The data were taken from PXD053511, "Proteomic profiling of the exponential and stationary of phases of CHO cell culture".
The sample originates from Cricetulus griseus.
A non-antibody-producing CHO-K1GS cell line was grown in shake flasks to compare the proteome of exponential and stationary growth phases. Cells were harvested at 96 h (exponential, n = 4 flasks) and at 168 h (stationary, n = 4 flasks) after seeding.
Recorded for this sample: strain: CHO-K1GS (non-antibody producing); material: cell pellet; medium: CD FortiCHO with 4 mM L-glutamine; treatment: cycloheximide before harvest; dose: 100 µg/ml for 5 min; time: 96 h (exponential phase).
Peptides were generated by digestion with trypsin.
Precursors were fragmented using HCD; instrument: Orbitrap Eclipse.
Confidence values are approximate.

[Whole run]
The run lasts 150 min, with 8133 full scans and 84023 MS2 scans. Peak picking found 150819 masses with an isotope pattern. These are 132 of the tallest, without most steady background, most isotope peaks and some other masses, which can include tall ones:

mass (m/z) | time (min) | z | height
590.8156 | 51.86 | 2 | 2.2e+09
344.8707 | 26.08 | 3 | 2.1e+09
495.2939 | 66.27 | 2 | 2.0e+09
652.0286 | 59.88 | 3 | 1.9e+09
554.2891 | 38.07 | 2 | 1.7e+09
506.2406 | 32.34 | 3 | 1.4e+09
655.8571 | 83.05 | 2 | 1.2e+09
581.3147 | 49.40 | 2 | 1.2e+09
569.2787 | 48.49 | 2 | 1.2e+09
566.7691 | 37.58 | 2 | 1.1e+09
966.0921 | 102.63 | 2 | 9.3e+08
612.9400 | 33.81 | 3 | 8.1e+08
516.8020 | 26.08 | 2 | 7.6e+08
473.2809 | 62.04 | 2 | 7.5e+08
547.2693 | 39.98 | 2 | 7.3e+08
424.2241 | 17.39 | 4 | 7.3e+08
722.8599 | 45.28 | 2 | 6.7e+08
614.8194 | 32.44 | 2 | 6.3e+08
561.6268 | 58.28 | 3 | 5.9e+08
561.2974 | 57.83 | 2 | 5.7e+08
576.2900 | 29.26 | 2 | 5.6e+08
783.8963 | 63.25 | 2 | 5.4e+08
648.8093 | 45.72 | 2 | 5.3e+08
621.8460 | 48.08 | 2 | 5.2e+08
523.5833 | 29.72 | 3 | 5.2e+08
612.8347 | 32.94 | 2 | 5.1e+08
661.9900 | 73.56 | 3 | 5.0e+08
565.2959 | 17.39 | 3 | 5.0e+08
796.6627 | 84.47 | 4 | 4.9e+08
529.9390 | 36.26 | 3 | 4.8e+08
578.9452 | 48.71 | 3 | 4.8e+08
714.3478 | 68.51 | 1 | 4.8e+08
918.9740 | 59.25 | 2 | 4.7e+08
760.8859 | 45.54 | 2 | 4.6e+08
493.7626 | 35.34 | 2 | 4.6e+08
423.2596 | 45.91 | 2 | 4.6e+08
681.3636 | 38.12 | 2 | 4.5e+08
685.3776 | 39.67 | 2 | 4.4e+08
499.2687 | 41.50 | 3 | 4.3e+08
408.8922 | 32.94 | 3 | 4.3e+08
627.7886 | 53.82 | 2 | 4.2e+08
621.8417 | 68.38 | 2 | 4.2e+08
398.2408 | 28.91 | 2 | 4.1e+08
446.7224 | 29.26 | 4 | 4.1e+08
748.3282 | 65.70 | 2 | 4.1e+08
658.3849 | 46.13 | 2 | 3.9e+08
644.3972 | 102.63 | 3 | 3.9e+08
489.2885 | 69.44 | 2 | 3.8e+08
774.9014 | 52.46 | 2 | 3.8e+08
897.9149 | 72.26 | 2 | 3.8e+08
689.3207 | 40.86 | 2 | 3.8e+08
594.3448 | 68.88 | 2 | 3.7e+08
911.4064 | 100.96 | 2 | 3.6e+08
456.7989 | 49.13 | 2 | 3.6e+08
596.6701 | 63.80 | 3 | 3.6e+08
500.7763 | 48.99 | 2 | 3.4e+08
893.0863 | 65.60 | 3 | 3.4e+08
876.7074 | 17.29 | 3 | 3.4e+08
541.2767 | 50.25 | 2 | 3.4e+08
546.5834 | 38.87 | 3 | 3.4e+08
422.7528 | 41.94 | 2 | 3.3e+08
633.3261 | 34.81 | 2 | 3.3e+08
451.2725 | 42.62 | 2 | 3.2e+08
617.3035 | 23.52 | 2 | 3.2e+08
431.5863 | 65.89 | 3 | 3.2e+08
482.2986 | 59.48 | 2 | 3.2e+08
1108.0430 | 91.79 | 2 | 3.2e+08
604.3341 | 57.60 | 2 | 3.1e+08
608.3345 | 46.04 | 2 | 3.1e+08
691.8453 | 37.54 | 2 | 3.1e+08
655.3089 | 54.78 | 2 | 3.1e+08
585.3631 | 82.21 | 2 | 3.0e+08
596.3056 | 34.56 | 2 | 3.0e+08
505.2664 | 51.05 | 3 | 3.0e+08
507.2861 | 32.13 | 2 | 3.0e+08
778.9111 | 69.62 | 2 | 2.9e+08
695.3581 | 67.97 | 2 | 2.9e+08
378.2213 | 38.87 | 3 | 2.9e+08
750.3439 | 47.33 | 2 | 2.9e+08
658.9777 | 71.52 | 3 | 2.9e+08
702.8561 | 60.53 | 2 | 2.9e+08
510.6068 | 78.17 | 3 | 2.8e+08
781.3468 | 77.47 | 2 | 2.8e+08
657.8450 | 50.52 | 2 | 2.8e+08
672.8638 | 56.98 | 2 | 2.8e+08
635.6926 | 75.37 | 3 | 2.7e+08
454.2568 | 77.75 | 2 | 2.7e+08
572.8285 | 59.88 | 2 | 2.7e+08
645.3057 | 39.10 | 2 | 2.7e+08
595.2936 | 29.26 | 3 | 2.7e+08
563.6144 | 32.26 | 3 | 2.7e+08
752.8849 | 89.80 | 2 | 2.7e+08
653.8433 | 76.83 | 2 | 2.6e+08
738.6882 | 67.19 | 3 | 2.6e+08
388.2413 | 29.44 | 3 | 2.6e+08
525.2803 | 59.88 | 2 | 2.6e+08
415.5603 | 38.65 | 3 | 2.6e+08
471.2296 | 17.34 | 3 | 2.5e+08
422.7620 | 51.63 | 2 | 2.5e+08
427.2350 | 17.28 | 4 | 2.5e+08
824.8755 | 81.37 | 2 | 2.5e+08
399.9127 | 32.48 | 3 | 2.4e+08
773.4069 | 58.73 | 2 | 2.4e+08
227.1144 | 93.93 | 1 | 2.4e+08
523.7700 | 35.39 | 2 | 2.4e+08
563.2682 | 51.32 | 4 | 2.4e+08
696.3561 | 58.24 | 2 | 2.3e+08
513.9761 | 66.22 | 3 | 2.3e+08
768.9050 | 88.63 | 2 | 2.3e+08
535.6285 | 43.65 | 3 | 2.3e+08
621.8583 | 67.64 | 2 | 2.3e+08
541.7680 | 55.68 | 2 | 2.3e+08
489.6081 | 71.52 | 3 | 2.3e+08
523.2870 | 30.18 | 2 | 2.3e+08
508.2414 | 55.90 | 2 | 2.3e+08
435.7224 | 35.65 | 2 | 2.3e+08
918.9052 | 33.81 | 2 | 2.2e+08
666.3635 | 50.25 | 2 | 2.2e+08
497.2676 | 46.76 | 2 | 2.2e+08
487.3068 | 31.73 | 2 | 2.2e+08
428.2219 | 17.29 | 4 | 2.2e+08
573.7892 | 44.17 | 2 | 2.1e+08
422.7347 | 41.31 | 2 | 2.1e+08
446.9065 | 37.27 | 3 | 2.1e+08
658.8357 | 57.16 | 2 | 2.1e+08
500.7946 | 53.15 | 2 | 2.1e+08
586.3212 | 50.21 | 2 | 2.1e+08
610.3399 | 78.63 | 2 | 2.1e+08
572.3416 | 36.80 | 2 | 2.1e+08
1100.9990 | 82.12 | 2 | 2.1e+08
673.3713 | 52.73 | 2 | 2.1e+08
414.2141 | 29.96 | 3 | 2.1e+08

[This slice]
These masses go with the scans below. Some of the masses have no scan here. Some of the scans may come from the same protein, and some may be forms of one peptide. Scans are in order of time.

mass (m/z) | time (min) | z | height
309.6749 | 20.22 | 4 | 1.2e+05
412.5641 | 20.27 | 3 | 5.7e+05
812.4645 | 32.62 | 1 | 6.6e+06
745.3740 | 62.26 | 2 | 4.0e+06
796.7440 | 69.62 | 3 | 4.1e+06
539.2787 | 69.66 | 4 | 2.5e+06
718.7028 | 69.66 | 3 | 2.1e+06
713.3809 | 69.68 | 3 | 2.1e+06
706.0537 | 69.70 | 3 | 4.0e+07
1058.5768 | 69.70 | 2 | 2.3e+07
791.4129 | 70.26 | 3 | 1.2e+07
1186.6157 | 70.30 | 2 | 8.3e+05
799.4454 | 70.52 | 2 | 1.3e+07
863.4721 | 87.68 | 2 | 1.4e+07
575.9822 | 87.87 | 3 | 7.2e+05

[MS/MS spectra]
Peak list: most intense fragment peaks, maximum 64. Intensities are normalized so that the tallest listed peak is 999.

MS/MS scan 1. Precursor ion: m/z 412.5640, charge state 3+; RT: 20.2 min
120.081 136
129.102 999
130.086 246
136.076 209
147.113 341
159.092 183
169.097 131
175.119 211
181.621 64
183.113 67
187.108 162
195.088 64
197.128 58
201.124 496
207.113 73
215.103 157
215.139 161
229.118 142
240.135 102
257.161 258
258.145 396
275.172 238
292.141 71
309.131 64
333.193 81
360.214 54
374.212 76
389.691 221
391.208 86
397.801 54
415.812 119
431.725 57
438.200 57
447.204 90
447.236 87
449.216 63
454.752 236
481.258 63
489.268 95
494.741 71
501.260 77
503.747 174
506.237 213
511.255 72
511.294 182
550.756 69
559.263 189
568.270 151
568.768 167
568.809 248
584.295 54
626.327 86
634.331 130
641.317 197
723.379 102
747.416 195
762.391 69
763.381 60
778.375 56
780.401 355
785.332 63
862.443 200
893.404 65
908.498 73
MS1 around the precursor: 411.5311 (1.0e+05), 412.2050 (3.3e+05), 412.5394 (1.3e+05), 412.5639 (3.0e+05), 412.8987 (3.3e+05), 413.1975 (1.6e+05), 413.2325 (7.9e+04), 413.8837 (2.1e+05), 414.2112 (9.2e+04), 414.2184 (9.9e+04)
Interpretation: VDLKGPHVDQK
Estimated confidence: firm
Close rivals: n/a
Assigned peaks:
120.081 136 unknown
129.102 999 y1-H2O
130.086 246 y1-NH3
136.076 209 unknown
147.113 341 y1
159.092 183 unknown
169.097 131 unknown
175.119 211 unknown
181.621 64 unknown
183.113 67 unknown
187.108 162 a2
195.088 64 unknown
197.128 58 unknown
201.124 496 unknown
207.113 73 unknown
215.103 157 b2
215.139 161 unknown
229.118 142 unknown
240.135 102 unknown
257.161 258 y2-H2O
258.145 396 y2-NH3
275.172 238 y2
292.141 71 internal GPH
309.131 64 unknown
333.193 81 unknown
360.214 54 unknown
374.212 76 b7^2
389.691 221 unknown
391.208 86 internal GPHV
397.801 54 unknown
415.812 119 unknown
431.725 57 unknown
438.200 57 unknown
447.204 90 unknown
447.236 87 unknown
449.216 63 internal PHVD
454.752 236 y8^2
481.258 63 b9^2
489.268 95 y4
494.741 71 unknown
501.260 77 unknown
503.747 174 unknown
506.237 213 unknown
511.255 72 unknown
511.294 182 y9^2
550.756 69 unknown
559.263 189 unknown
568.270 151 unknown
568.768 167 unknown
568.809 248 y10^2
584.295 54 unknown
626.327 86 y5
634.331 130 unknown
641.317 197 unknown
723.379 102 y6
747.416 195 b7
762.391 69 y7-H2O
763.381 60 y7-NH3
778.375 56 unknown
780.401 355 y7
785.332 63 unknown
862.443 200 unknown
893.404 65 unknown
908.498 73 y8
Likely interfering peptide: VELDHGHNWK (3+, m/z 412.20): b2 229.12, y2 333.19, y3 447.24, y4 584.30, y5 641.32, y6 778.38, y7 893.40

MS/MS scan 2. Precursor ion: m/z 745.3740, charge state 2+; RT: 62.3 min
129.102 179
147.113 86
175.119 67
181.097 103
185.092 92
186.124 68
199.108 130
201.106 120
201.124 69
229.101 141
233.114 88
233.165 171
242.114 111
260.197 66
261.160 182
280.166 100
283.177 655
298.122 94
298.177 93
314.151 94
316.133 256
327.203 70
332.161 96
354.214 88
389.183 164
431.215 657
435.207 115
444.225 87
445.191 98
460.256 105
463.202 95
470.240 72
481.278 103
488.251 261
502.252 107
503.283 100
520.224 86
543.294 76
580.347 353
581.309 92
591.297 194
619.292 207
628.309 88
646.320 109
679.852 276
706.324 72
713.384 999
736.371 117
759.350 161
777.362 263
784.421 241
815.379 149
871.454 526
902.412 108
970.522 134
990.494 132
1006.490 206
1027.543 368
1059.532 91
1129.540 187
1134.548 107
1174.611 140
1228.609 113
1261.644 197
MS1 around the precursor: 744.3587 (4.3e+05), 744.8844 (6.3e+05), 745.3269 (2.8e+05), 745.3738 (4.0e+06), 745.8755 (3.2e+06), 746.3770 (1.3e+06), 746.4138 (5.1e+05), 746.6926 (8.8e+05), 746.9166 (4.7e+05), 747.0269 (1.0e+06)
Interpretation: MPSFGVSAPGKPTVD
Estimated confidence: firm
Close rivals: n/a
Assigned peaks:
129.102 179 unknown
147.113 86 unknown
175.119 67 unknown
181.097 103 internal PT-H2O
185.092 92 internal PS
186.124 68 internal GK
199.108 130 internal PT
201.106 120 a2
201.124 69 internal TV
229.101 141 b2
233.114 88 y2
233.165 171 unknown
242.114 111 unknown
260.197 66 unknown
261.160 182 unknown
280.166 100 internal PTV-H2O
283.177 655 internal PGK
298.122 94 b3-H2O
298.177 93 internal PTV
314.151 94 internal PSF-H2O
316.133 256 b3
327.203 70 internal KPT
332.161 96 internal PSF
354.214 88 internal APGK
389.183 164 internal PSFG
431.215 657 y4
435.207 115 a4
444.225 87 unknown
445.191 98 b4-H2O
460.256 105 unknown
463.202 95 b4
470.240 72 unknown
481.278 103 internal PGKPT
488.251 261 internal PSFGV
502.252 107 unknown
503.283 100 unknown
520.224 86 b5
543.294 76 unknown
580.347 353 internal PGKPTV
581.309 92 unknown
591.297 194 a6
619.292 207 b6
628.309 88 unknown
646.320 109 unknown
679.852 276 y14^2
706.324 72 b7
713.384 999 y7
736.371 117 p-H2O^2
759.350 161 b8-H2O
777.362 263 b8
784.421 241 y8
815.379 149 unknown
871.454 526 y9
902.412 108 unknown
970.522 134 y10
990.494 132 unknown
1006.490 206 unknown
1027.543 368 y11
1059.532 91 b11
1129.540 187 unknown
1134.548 107 unknown
1174.611 140 y12
1228.609 113 unknown
1261.644 197 y13

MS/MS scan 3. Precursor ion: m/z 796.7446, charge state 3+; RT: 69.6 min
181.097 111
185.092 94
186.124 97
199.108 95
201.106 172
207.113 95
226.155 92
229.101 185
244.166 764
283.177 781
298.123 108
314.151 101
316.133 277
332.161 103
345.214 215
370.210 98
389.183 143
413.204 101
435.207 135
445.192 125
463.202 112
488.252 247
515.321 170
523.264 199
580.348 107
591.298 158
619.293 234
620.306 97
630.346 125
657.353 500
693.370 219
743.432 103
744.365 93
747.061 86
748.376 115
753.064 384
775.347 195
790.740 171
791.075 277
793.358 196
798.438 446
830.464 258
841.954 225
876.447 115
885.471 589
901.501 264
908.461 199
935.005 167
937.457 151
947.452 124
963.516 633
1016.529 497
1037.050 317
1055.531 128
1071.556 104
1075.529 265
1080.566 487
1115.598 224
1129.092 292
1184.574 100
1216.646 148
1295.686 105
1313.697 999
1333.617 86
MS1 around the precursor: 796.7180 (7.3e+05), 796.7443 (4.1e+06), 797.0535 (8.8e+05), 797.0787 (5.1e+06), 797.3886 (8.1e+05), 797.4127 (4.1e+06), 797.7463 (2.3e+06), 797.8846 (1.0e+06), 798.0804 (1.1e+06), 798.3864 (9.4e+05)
Against scan 2, the neutral mass is about 898.48 Da heavier. The peaks in common include scan 2's b2, b3, b4 and b6. Shifted by that mass, divided by the ion's charge: scan 2's y14^2 to 1129.09 (y23^2 here).
Interpretation: MPSFGVSAP(ox)GKPTVDASLEVASPK
Estimated confidence: firm
Close rivals: n/a
Assigned peaks:
181.097 111 internal PT-H2O
185.092 94 internal PS
186.124 97 internal GK
199.108 95 internal PT
201.106 172 a2
207.113 95 unknown
226.155 92 y2-H2O
229.101 185 b2
244.166 764 y2
283.177 781 internal GKP
298.123 108 b3-H2O
314.151 101 internal PSF-H2O
316.133 277 b3
332.161 103 internal PSF
345.214 215 unknown
370.210 98 internal AP(ox)GK
389.183 143 internal PSFG
413.204 101 internal PTVD
435.207 135 a4
445.192 125 b4-H2O
463.202 112 b4
488.252 247 internal PSFGV
515.321 170 unknown
523.264 199 unknown
580.348 107 unknown
591.298 158 a6
619.293 234 b6
620.306 97 unknown
630.346 125 y6
657.353 500 y13^2
693.370 219 unknown
743.432 103 y7
744.365 93 b15^2
747.061 86 unknown
748.376 115 unknown
753.064 384 y23^3
775.347 195 unknown
790.740 171 p-H2O^3
791.075 277 p-NH3^3
793.358 196 unknown
798.438 446 unknown
830.464 258 y8
841.954 225 y17^2
876.447 115 unknown
885.471 589 y18^2
901.501 264 y9
908.461 199 unknown
935.005 167 y19^2
937.457 151 unknown
947.452 124 unknown
963.516 633 y20^2
1016.529 497 y10
1037.050 317 y21^2
1055.531 128 unknown
1071.556 104 y22-H2O^2
1075.529 265 b11
1080.566 487 y22^2
1115.598 224 y11
1129.092 292 y23^2
1184.574 100 unknown
1216.646 148 y12
1295.686 105 y13-H2O
1313.697 999 y13
1333.617 86 unknown

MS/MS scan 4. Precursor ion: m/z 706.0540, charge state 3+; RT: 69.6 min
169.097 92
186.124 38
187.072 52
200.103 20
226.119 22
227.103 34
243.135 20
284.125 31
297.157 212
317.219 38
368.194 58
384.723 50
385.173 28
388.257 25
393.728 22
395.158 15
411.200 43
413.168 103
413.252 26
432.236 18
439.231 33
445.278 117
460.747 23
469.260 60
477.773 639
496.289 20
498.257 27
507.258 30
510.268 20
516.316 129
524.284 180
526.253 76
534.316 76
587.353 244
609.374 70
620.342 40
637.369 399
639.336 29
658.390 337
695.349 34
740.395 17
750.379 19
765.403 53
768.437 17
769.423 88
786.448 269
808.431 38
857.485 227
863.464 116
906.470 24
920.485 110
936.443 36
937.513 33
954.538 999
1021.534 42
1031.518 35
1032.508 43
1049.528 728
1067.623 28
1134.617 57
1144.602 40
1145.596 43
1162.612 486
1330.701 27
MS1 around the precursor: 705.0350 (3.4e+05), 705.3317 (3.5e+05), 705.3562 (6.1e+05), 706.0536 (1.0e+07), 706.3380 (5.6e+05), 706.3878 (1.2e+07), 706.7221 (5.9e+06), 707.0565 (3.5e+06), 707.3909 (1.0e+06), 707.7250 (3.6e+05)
Interpretation: LPQGQLPEGELPAQAAAGAGIK
Estimated confidence: firm
Close rivals: n/a
Assigned peaks:
169.097 92 internal PA
186.124 38 unknown
187.072 52 internal EG
200.103 20 internal AQ
226.119 22 internal PQ
227.103 34 internal PE
243.135 20 internal EL
284.125 31 internal PEG
297.157 212 internal PAQ
317.219 38 y3
368.194 58 internal PAQA
384.723 50 unknown
385.173 28 unknown
388.257 25 y4
393.728 22 y9^2
395.158 15 unknown
411.200 43 internal PQGQ
413.168 103 internal PEGE
413.252 26 unknown
432.236 18 unknown
439.231 33 internal PAQAA
445.278 117 y5
460.747 23 unknown
469.260 60 y11-NH3^2
477.773 639 y11^2
496.289 20 a5
498.257 27 unknown
507.258 30 b5-NH3
510.268 20 internal PAQAAA
516.316 129 y6
524.284 180 b5
526.253 76 internal PEGEL
534.316 76 y12^2
587.353 244 y7
609.374 70 a6
620.342 40 b6-NH3
637.369 399 b6
639.336 29 unknown
658.390 337 y8
695.349 34 unknown
740.395 17 y16^2
750.379 19 unknown
765.403 53 unknown
768.437 17 unknown
769.423 88 y9-NH3
786.448 269 y9
808.431 38 unknown
857.485 227 y10
863.464 116 b8
906.470 24 unknown
920.485 110 b9
936.443 36 unknown
937.513 33 y11-NH3
954.538 999 y11
1021.534 42 a10
1031.518 35 b10-H2O
1032.508 43 b10-NH3
1049.528 728 b10
1067.623 28 y12
1134.617 57 a11
1144.602 40 b11-H2O
1145.596 43 b11-NH3
1162.612 486 b11
1330.701 27 b13

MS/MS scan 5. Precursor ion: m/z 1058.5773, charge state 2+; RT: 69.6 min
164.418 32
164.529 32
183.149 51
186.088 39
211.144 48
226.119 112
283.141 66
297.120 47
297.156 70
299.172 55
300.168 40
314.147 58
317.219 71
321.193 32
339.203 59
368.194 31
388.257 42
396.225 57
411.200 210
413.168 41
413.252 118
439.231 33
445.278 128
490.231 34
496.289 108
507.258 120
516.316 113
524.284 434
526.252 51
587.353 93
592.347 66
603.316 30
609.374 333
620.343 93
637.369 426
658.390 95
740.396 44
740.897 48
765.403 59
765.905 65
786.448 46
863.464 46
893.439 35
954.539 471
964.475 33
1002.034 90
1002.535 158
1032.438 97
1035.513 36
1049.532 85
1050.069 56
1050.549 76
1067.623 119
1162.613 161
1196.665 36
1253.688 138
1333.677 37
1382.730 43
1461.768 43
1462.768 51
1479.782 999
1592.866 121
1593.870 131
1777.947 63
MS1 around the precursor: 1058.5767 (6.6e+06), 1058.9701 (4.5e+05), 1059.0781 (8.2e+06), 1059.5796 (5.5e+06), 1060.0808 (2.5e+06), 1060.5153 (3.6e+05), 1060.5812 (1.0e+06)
The same neutral mass as scan 4, at another charge and at about the same time. Recurring here: that scan's y5, y6, y7, y8, y9, y11, y12 and y16^2.
Interpretation: LPQGQLPEGELPAQAAAGAGIK
Estimated confidence: firm
Close rivals: n/a
Assigned peaks:
164.418 32 unknown
164.529 32 unknown
183.149 51 a2
186.088 39 internal QG
211.144 48 b2
226.119 112 internal PQ
283.141 66 internal PQG
297.120 47 unknown
297.156 70 internal PAQ
299.172 55 internal GQL
300.168 40 unknown
314.147 58 internal QGQ
317.219 71 y3
321.193 32 b3-H2O
339.203 59 b3
368.194 31 internal PAQA
388.257 42 y4
396.225 57 b4
411.200 210 internal PQGQ
413.168 41 internal PEGE
413.252 118 unknown
439.231 33 internal PAQAA
445.278 128 y5
490.231 34 unknown
496.289 108 a5
507.258 120 b5-NH3
516.316 113 y6
524.284 434 b5
526.252 51 internal PEGEL
587.353 93 y7
592.347 66 unknown
603.316 30 unknown
609.374 333 a6
620.343 93 b6-NH3
637.369 426 b6
658.390 95 y8
740.396 44 y16^2
740.897 48 y16^2 M+1
765.403 59 unknown
765.905 65 unknown
786.448 46 y9
863.464 46 b8
893.439 35 unknown
954.539 471 y11
964.475 33 unknown
1002.034 90 y21^2
1002.535 158 y21^2 M+1
1032.438 97 unknown
1035.513 36 unknown
1049.532 85 b10
1050.069 56 p-NH3^2
1050.549 76 unknown
1067.623 119 y12
1162.613 161 b11
1196.665 36 y13
1253.688 138 y14
1333.677 37 unknown
1382.730 43 y15
1461.768 43 y16-H2O
1462.768 51 y16-NH3
1479.782 999 y16
1592.866 121 y17
1593.870 131 y17 M+1
1777.947 63 y19

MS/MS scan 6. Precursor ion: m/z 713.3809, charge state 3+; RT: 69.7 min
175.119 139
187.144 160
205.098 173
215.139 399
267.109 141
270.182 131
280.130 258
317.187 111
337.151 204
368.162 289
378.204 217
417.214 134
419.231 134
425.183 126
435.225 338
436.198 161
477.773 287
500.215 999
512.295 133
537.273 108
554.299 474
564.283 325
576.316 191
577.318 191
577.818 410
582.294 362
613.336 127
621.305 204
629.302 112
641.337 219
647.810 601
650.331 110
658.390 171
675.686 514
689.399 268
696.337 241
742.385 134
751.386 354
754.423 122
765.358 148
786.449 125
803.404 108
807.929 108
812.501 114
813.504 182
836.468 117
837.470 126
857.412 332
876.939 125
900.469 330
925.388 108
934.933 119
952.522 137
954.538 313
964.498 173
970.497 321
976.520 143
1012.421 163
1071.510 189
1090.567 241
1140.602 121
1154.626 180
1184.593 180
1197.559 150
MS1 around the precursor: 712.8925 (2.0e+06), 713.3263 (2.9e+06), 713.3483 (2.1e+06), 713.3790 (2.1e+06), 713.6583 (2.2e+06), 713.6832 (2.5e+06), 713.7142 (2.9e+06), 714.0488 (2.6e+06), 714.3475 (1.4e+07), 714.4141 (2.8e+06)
Interpretation: LPQGQLPEGELPAQAAAGAGIK and a sodium ion in place of a proton (+21.982 Da), position not fixed by the fragments
Estimated confidence: tentative
Close rivals: n/a
Assigned peaks:
175.119 139 unknown
187.144 160 unknown
205.098 173 unknown
215.139 399 unknown
267.109 141 unknown
270.182 131 unknown
280.130 258 unknown
317.187 111 unknown
337.151 204 unknown
368.162 289 unknown
378.204 217 unknown
417.214 134 unknown
419.231 134 unknown
425.183 126 unknown
435.225 338 unknown
436.198 161 unknown
477.773 287 y11^2
500.215 999 unknown
512.295 133 unknown
537.273 108 unknown
554.299 474 unknown
564.283 325 unknown
576.316 191 unknown
577.318 191 unknown
577.818 410 unknown
582.294 362 unknown
613.336 127 unknown
621.305 204 unknown
629.302 112 unknown
641.337 219 unknown
647.810 601 unknown
650.331 110 unknown
658.390 171 y8
675.686 514 y21^3
689.399 268 unknown
696.337 241 unknown
742.385 134 y16-H2O^2
751.386 354 y16^2
754.423 122 unknown
765.358 148 unknown
786.449 125 y9
803.404 108 unknown
807.929 108 y17^2
812.501 114 unknown
813.504 182 unknown
836.468 117 unknown
837.470 126 unknown
857.412 332 unknown
876.939 125 unknown
900.469 330 y19^2
925.388 108 unknown
934.933 119 unknown
952.522 137 unknown
954.538 313 y11
964.498 173 y20^2
970.497 321 unknown
976.520 143 unknown
1012.421 163 unknown
1071.510 189 b10
1090.567 241 unknown
1140.602 121 unknown
1154.626 180 unknown
1184.593 180 b11
1197.559 150 unknown

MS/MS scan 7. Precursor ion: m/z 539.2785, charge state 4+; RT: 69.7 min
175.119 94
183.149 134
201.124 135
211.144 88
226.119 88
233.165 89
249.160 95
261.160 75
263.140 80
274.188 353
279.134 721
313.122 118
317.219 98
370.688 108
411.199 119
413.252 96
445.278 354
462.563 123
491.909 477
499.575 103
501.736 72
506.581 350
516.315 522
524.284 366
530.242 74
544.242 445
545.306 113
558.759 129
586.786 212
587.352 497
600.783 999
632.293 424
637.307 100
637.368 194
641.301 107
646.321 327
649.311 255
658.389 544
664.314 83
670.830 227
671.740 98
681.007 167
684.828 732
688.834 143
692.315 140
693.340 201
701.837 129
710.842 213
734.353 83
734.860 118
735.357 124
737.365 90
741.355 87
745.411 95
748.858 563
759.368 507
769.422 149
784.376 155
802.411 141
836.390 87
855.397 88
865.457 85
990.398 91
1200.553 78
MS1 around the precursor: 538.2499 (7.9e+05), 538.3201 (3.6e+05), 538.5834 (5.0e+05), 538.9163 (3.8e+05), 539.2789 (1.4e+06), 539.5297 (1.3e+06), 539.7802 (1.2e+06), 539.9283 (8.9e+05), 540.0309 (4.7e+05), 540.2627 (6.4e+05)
Relative to scan 4, this peptide measures about 37.94 Da heavier. Shared peaks include scan 4's b5, b6, y3, y5, y6, y7 and y8. Shifted by that mass, divided by the ion's charge: that scan's b11 to 1200.55, y16^2 to 759.37.
Interpretation: LPQGQLPEGELPAQAAAGAGIK + a calcium ion in place of two protons (+37.947 Da) (site open)
Estimated confidence: good
Close rivals: n/a
Assigned peaks:
175.119 94 unknown
183.149 134 a2
201.124 135 unknown
211.144 88 b2
226.119 88 unknown
233.165 89 unknown
249.160 95 unknown
261.160 75 unknown
263.140 80 unknown
274.188 353 unknown
279.134 721 unknown
313.122 118 unknown
317.219 98 y3
370.688 108 unknown
411.199 119 internal PQGQ
413.252 96 unknown
445.278 354 y5
462.563 123 unknown
491.909 477 unknown
499.575 103 unknown
501.736 72 unknown
506.581 350 unknown
516.315 522 y6
524.284 366 b5
530.242 74 unknown
544.242 445 unknown
545.306 113 unknown
558.759 129 unknown
586.786 212 unknown
587.352 497 y7
600.783 999 unknown
632.293 424 unknown
637.307 100 unknown
637.368 194 b6
641.301 107 unknown
646.321 327 y14^2
649.311 255 unknown
658.389 544 y8
664.314 83 unknown
670.830 227 unknown
671.740 98 unknown
681.007 167 unknown
684.828 732 unknown
688.834 143 unknown
692.315 140 unknown
693.340 201 unknown
701.837 129 y15-H2O^2
710.842 213 y15^2
734.353 83 unknown
734.860 118 unknown
735.357 124 unknown
737.365 90 unknown
741.355 87 unknown
745.411 95 unknown
748.858 563 unknown
759.368 507 y16^2
769.422 149 y9-NH3
784.376 155 unknown
802.411 141 unknown
836.390 87 unknown
855.397 88 unknown
865.457 85 unknown
990.398 91 unknown
1200.553 78 b11

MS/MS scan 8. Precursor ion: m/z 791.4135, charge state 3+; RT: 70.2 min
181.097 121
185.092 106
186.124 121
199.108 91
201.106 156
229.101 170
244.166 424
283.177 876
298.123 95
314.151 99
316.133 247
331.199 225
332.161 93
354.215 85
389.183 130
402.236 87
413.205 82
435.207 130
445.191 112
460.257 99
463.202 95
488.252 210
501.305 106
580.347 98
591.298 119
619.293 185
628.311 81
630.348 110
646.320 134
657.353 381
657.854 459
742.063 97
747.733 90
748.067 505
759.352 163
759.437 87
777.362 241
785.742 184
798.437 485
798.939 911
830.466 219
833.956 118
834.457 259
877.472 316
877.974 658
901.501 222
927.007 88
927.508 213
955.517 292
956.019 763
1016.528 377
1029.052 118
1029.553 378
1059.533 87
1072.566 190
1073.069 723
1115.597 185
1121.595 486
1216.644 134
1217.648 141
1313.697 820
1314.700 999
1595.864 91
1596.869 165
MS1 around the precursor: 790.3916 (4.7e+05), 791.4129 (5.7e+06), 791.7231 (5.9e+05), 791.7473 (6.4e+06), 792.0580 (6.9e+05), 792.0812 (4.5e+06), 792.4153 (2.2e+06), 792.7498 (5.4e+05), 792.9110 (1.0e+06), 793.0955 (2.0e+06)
Relative to scan 3, this peptide measures about 15.99 Da lighter. Recurring here: that scan's y6, y8, y9, y10, y11, y12, y13 and y13^2. Moved by the same mass, divided by the ion's charge: scan 3's b11 to 1059.53, y17^2 to 833.96, y18^2 to 877.47, y19^2 to 927.01, y20^2 to 955.52.
Interpretation: MPSFGVSAPGKPTVDASLEVASPK
Estimated confidence: firm
Close rivals: n/a
Assigned peaks:
181.097 121 internal PT-H2O
185.092 106 internal PS
186.124 121 internal GK
199.108 91 internal PT
201.106 156 a2
229.101 170 b2
244.166 424 y2
283.177 876 internal PGK
298.123 95 b3-H2O
314.151 99 internal PSF-H2O
316.133 247 b3
331.199 225 y3
332.161 93 internal PSF
354.215 85 internal APGK
389.183 130 internal PSFG
402.236 87 y4
413.205 82 internal PTVD
435.207 130 a4
445.191 112 b4-H2O
460.257 99 unknown
463.202 95 b4
488.252 210 internal PSFGV
501.305 106 y5
580.347 98 internal PGKPTV
591.298 119 a6
619.293 185 b6
628.311 81 unknown
630.348 110 y6
646.320 134 unknown
657.353 381 y13^2
657.854 459 y13^2 M+1
742.063 97 unknown
747.733 90 y23^3
748.067 505 unknown
759.352 163 b8-H2O
759.437 87 unknown
777.362 241 b8
785.742 184 p-NH3^3
798.437 485 y16^2
798.939 911 y16^2 M+1
830.466 219 y8
833.956 118 y17^2
834.457 259 unknown
877.472 316 y18^2
877.974 658 y18^2 M+1
901.501 222 y9
927.007 88 y19^2
927.508 213 unknown
955.517 292 y20^2
956.019 763 unknown
1016.528 377 y10
1029.052 118 y21^2
1029.553 378 unknown
1059.533 87 b11
1072.566 190 y22^2
1073.069 723 unknown
1115.597 185 y11
1121.595 486 unknown
1216.644 134 y12
1217.648 141 y12 M+1
1313.697 820 y13
1314.700 999 y13 M+1
1595.864 91 y16
1596.869 165 y16 M+1

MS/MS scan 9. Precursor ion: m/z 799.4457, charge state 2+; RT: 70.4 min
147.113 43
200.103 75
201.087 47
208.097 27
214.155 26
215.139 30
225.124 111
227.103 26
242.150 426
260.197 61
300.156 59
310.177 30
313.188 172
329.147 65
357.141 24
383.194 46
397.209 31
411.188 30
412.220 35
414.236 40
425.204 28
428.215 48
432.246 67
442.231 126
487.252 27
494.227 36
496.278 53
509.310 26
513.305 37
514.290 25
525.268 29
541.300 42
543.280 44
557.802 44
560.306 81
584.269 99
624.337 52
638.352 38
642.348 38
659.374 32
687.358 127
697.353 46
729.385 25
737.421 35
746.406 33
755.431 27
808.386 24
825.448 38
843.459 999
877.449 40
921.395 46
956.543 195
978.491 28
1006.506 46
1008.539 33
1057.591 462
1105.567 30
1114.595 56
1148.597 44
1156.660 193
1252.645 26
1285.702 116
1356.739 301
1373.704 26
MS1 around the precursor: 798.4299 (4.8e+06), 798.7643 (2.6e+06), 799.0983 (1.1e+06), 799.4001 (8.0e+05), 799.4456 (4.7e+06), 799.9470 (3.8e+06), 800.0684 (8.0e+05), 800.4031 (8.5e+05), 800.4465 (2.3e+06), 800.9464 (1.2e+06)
Interpretation: LQAEVTLPSVQGDLK
Estimated confidence: firm
Close rivals: n/a
Assigned peaks:
147.113 43 y1
200.103 75 internal QA
201.087 47 internal AE
208.097 27 unknown
214.155 26 a2
215.139 30 internal TL
225.124 111 b2-NH3
227.103 26 unknown
242.150 426 b2
260.197 61 y2
300.156 59 internal AEV
310.177 30 unknown
313.188 172 b3
329.147 65 internal QAE
357.141 24 unknown
383.194 46 unknown
397.209 31 unknown
411.188 30 unknown
412.220 35 internal PSVQ
414.236 40 y4-H2O
425.204 28 b4-NH3
428.215 48 internal QAEV
432.246 67 y4
442.231 126 b4
487.252 27 unknown
494.227 36 unknown
496.278 53 unknown
509.310 26 unknown
513.305 37 a5
514.290 25 unknown
525.268 29 unknown
541.300 42 b5
543.280 44 y5-NH3
557.802 44 unknown
560.306 81 y5
584.269 99 internal PSVQGD
624.337 52 b6-H2O
638.352 38 unknown
642.348 38 b6
659.374 32 y6
687.358 127 unknown
697.353 46 unknown
729.385 25 y7-NH3
737.421 35 b7-H2O
746.406 33 y7
755.431 27 b7
808.386 24 unknown
825.448 38 y8-H2O
843.459 999 y8
877.449 40 unknown
921.395 46 unknown
956.543 195 y9
978.491 28 unknown
1006.506 46 unknown
1008.539 33 unknown
1057.591 462 y10
1105.567 30 unknown
1114.595 56 unknown
1148.597 44 unknown
1156.660 193 y11
1252.645 26 unknown
1285.702 116 y12
1356.739 301 y13
1373.704 26 unknown
Likely interfering peptide: LLPQGLAVYASPENK (2+, m/z 800.44): y4 487.25, b5 509.31, y7 808.39, y9 978.49, y11 1148.60, y13 1373.70

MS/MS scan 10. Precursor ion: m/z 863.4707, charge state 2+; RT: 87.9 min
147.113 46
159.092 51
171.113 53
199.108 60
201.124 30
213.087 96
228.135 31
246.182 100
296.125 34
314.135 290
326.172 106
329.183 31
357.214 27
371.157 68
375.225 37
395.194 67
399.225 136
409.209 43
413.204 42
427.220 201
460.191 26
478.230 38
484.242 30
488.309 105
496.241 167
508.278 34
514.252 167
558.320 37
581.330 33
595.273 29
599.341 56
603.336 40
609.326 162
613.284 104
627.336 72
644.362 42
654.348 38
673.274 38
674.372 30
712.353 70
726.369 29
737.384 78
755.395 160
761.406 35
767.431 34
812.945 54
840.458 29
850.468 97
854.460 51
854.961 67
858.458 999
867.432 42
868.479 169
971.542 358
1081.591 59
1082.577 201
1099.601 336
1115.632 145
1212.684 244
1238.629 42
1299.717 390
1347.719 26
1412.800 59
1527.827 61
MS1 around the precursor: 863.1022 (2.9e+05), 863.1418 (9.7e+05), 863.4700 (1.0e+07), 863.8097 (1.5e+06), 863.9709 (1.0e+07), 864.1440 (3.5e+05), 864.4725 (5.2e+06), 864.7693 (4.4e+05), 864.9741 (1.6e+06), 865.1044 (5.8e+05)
Interpretation: TPDLSIQLPSADLEVK
Estimated confidence: firm
Close rivals: n/a
Assigned peaks:
147.113 46 y1
159.092 51 unknown
171.113 53 a2
199.108 60 b2
201.124 30 internal LS
213.087 96 internal PD
228.135 31 unknown
246.182 100 y2
296.125 34 b3-H2O
314.135 290 b3
326.172 106 internal PDL
329.183 31 internal SIQ
357.214 27 y3-H2O
371.157 68 internal PSAD
375.225 37 y3
395.194 67 unknown
399.225 136 a4
409.209 43 b4-H2O
413.204 42 internal PDLS
427.220 201 b4
460.191 26 unknown
478.230 38 unknown
484.242 30 internal PSADL
488.309 105 y4
496.241 167 b5-H2O
508.278 34 unknown
514.252 167 b5
558.320 37 unknown
581.330 33 unknown
595.273 29 unknown
599.341 56 a6
603.336 40 y5
609.326 162 b6-H2O
613.284 104 internal PSADLE
627.336 72 b6
644.362 42 unknown
654.348 38 internal PDLSIQ
673.274 38 unknown
674.372 30 y6
712.353 70 unknown
726.369 29 unknown
737.384 78 b7-H2O
755.395 160 b7
761.406 35 y7
767.431 34 unknown
812.945 54 y15^2
840.458 29 unknown
850.468 97 b8-H2O
854.460 51 p-H2O^2
854.961 67 p-NH3^2
858.458 999 y8
867.432 42 unknown
868.479 169 b8
971.542 358 y9
1081.591 59 y10-H2O
1082.577 201 y10-NH3
1099.601 336 y10
1115.632 145 unknown
1212.684 244 y11
1238.629 42 b12
1299.717 390 y12
1347.719 26 unknown
1412.800 59 y13
1527.827 61 y14

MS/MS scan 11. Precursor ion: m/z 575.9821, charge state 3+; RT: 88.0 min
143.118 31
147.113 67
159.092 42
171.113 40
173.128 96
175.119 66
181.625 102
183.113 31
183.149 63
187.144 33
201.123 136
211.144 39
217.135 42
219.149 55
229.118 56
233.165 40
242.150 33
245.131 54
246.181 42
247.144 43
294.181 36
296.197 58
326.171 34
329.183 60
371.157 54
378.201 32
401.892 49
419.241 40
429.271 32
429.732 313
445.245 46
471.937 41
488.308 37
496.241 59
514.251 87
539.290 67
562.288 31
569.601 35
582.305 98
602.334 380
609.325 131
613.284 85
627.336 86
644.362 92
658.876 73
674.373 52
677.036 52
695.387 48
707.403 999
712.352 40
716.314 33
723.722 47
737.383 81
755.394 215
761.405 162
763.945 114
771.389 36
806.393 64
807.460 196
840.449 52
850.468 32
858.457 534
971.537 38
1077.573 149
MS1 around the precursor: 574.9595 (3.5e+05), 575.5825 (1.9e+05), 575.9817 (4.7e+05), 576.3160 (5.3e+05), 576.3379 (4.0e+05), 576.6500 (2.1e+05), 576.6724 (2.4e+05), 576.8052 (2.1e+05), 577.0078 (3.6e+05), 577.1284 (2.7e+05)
The same neutral mass as scan 10, at another charge and at about the same time. Shared peaks include scan 10's b7, y1, y2, y4, y6, y7, y8 and y9.
Interpretation: TPDLSIQLPSADLEVK
Estimated confidence: firm
Close rivals: n/a
Assigned peaks:
143.118 31 unknown
147.113 67 y1
159.092 42 unknown
171.113 40 a2
173.128 96 unknown
175.119 66 unknown
181.625 102 unknown
183.113 31 unknown
183.149 63 unknown
187.144 33 unknown
201.123 136 unknown
211.144 39 unknown
217.135 42 unknown
219.149 55 unknown
229.118 56 unknown
233.165 40 unknown
242.150 33 unknown
245.131 54 unknown
246.181 42 y2
247.144 43 unknown
294.181 36 unknown
296.197 58 unknown
326.171 34 internal PDL
329.183 60 internal SIQ
371.157 54 internal PSAD
378.201 32 unknown
401.892 49 unknown
419.241 40 unknown
429.271 32 unknown
429.732 313 y8^2
445.245 46 unknown
471.937 41 unknown
488.308 37 y4
496.241 59 b5-H2O
514.251 87 b5
539.290 67 unknown
562.288 31 unknown
569.601 35 unknown
582.305 98 unknown
602.334 380 unknown
609.325 131 b6-H2O
613.284 85 internal PSADLE
627.336 86 b6
644.362 92 unknown
658.876 73 unknown
674.373 52 y6
677.036 52 unknown
695.387 48 unknown
707.403 999 unknown
712.352 40 unknown
716.314 33 unknown
723.722 47 unknown
737.383 81 b7-H2O
755.394 215 b7
761.405 162 y7
763.945 114 unknown
771.389 36 unknown
806.393 64 unknown
807.460 196 unknown
840.449 52 y8-H2O
850.468 32 b8-H2O
858.457 534 y8
971.537 38 y9
1077.573 149 unknown
Likely interfering peptide: IGTPTHDFILKPGDLLYFPR (4+, m/z 575.82): y1 175.12, y3 419.24, y4 582.31, y5 695.39, y9 1077.57

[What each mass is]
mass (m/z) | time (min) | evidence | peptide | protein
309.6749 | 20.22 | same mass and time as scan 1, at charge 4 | VDLKGPHVDQK | Ahnak2
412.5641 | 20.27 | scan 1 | VDLKGPHVDQK | Ahnak2
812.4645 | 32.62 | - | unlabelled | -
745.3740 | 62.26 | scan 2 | MPSFGVSAPGKPTVD | Ahnak2
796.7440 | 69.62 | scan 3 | MPSFGVSAP(ox)GKPTVDASLEVASPK | Ahnak2
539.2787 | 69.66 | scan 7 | LPQGQLPEGELPAQAAAGAGIK + a calcium ion in place of two protons (+37.947 Da) (site open) | Ahnak2
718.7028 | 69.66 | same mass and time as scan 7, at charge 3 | LPQGQLPEGELPAQAAAGAGIK with a calcium ion in place of two protons (+37.947 Da); the site is not settled | Ahnak2
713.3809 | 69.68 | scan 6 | LPQGQLPEGELPAQAAAGAGIK, carrying a sodium ion in place of a proton (+21.982 Da) at an undetermined site (only a guess) | Ahnak2, if the peptide is right
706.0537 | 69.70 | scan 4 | LPQGQLPEGELPAQAAAGAGIK | Ahnak2
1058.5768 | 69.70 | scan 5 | LPQGQLPEGELPAQAAAGAGIK | Ahnak2
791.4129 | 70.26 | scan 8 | MPSFGVSAPGKPTVDASLEVASPK | Ahnak2
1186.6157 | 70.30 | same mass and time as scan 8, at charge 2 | MPSFGVSAPGKPTVDASLEVASPK | Ahnak2
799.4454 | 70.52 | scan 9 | LQAEVTLPSVQGDLK | Ahnak2
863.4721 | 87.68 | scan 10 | TPDLSIQLPSADLEVK | Ahnak2
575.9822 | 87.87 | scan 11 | TPDLSIQLPSADLEVK | Ahnak2

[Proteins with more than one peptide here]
- Scans 1, 2, 3, 4, 5, 7, 8, 9, 10 and 11: 6 peptides of Protein AHNAK2 isoform X2 (Ahnak2, A0A9J7FZR3). These scans cover residues 825-855, 863-884, 900-910 and 971-994 of its 6223 residues. Scan 6 may belong here too.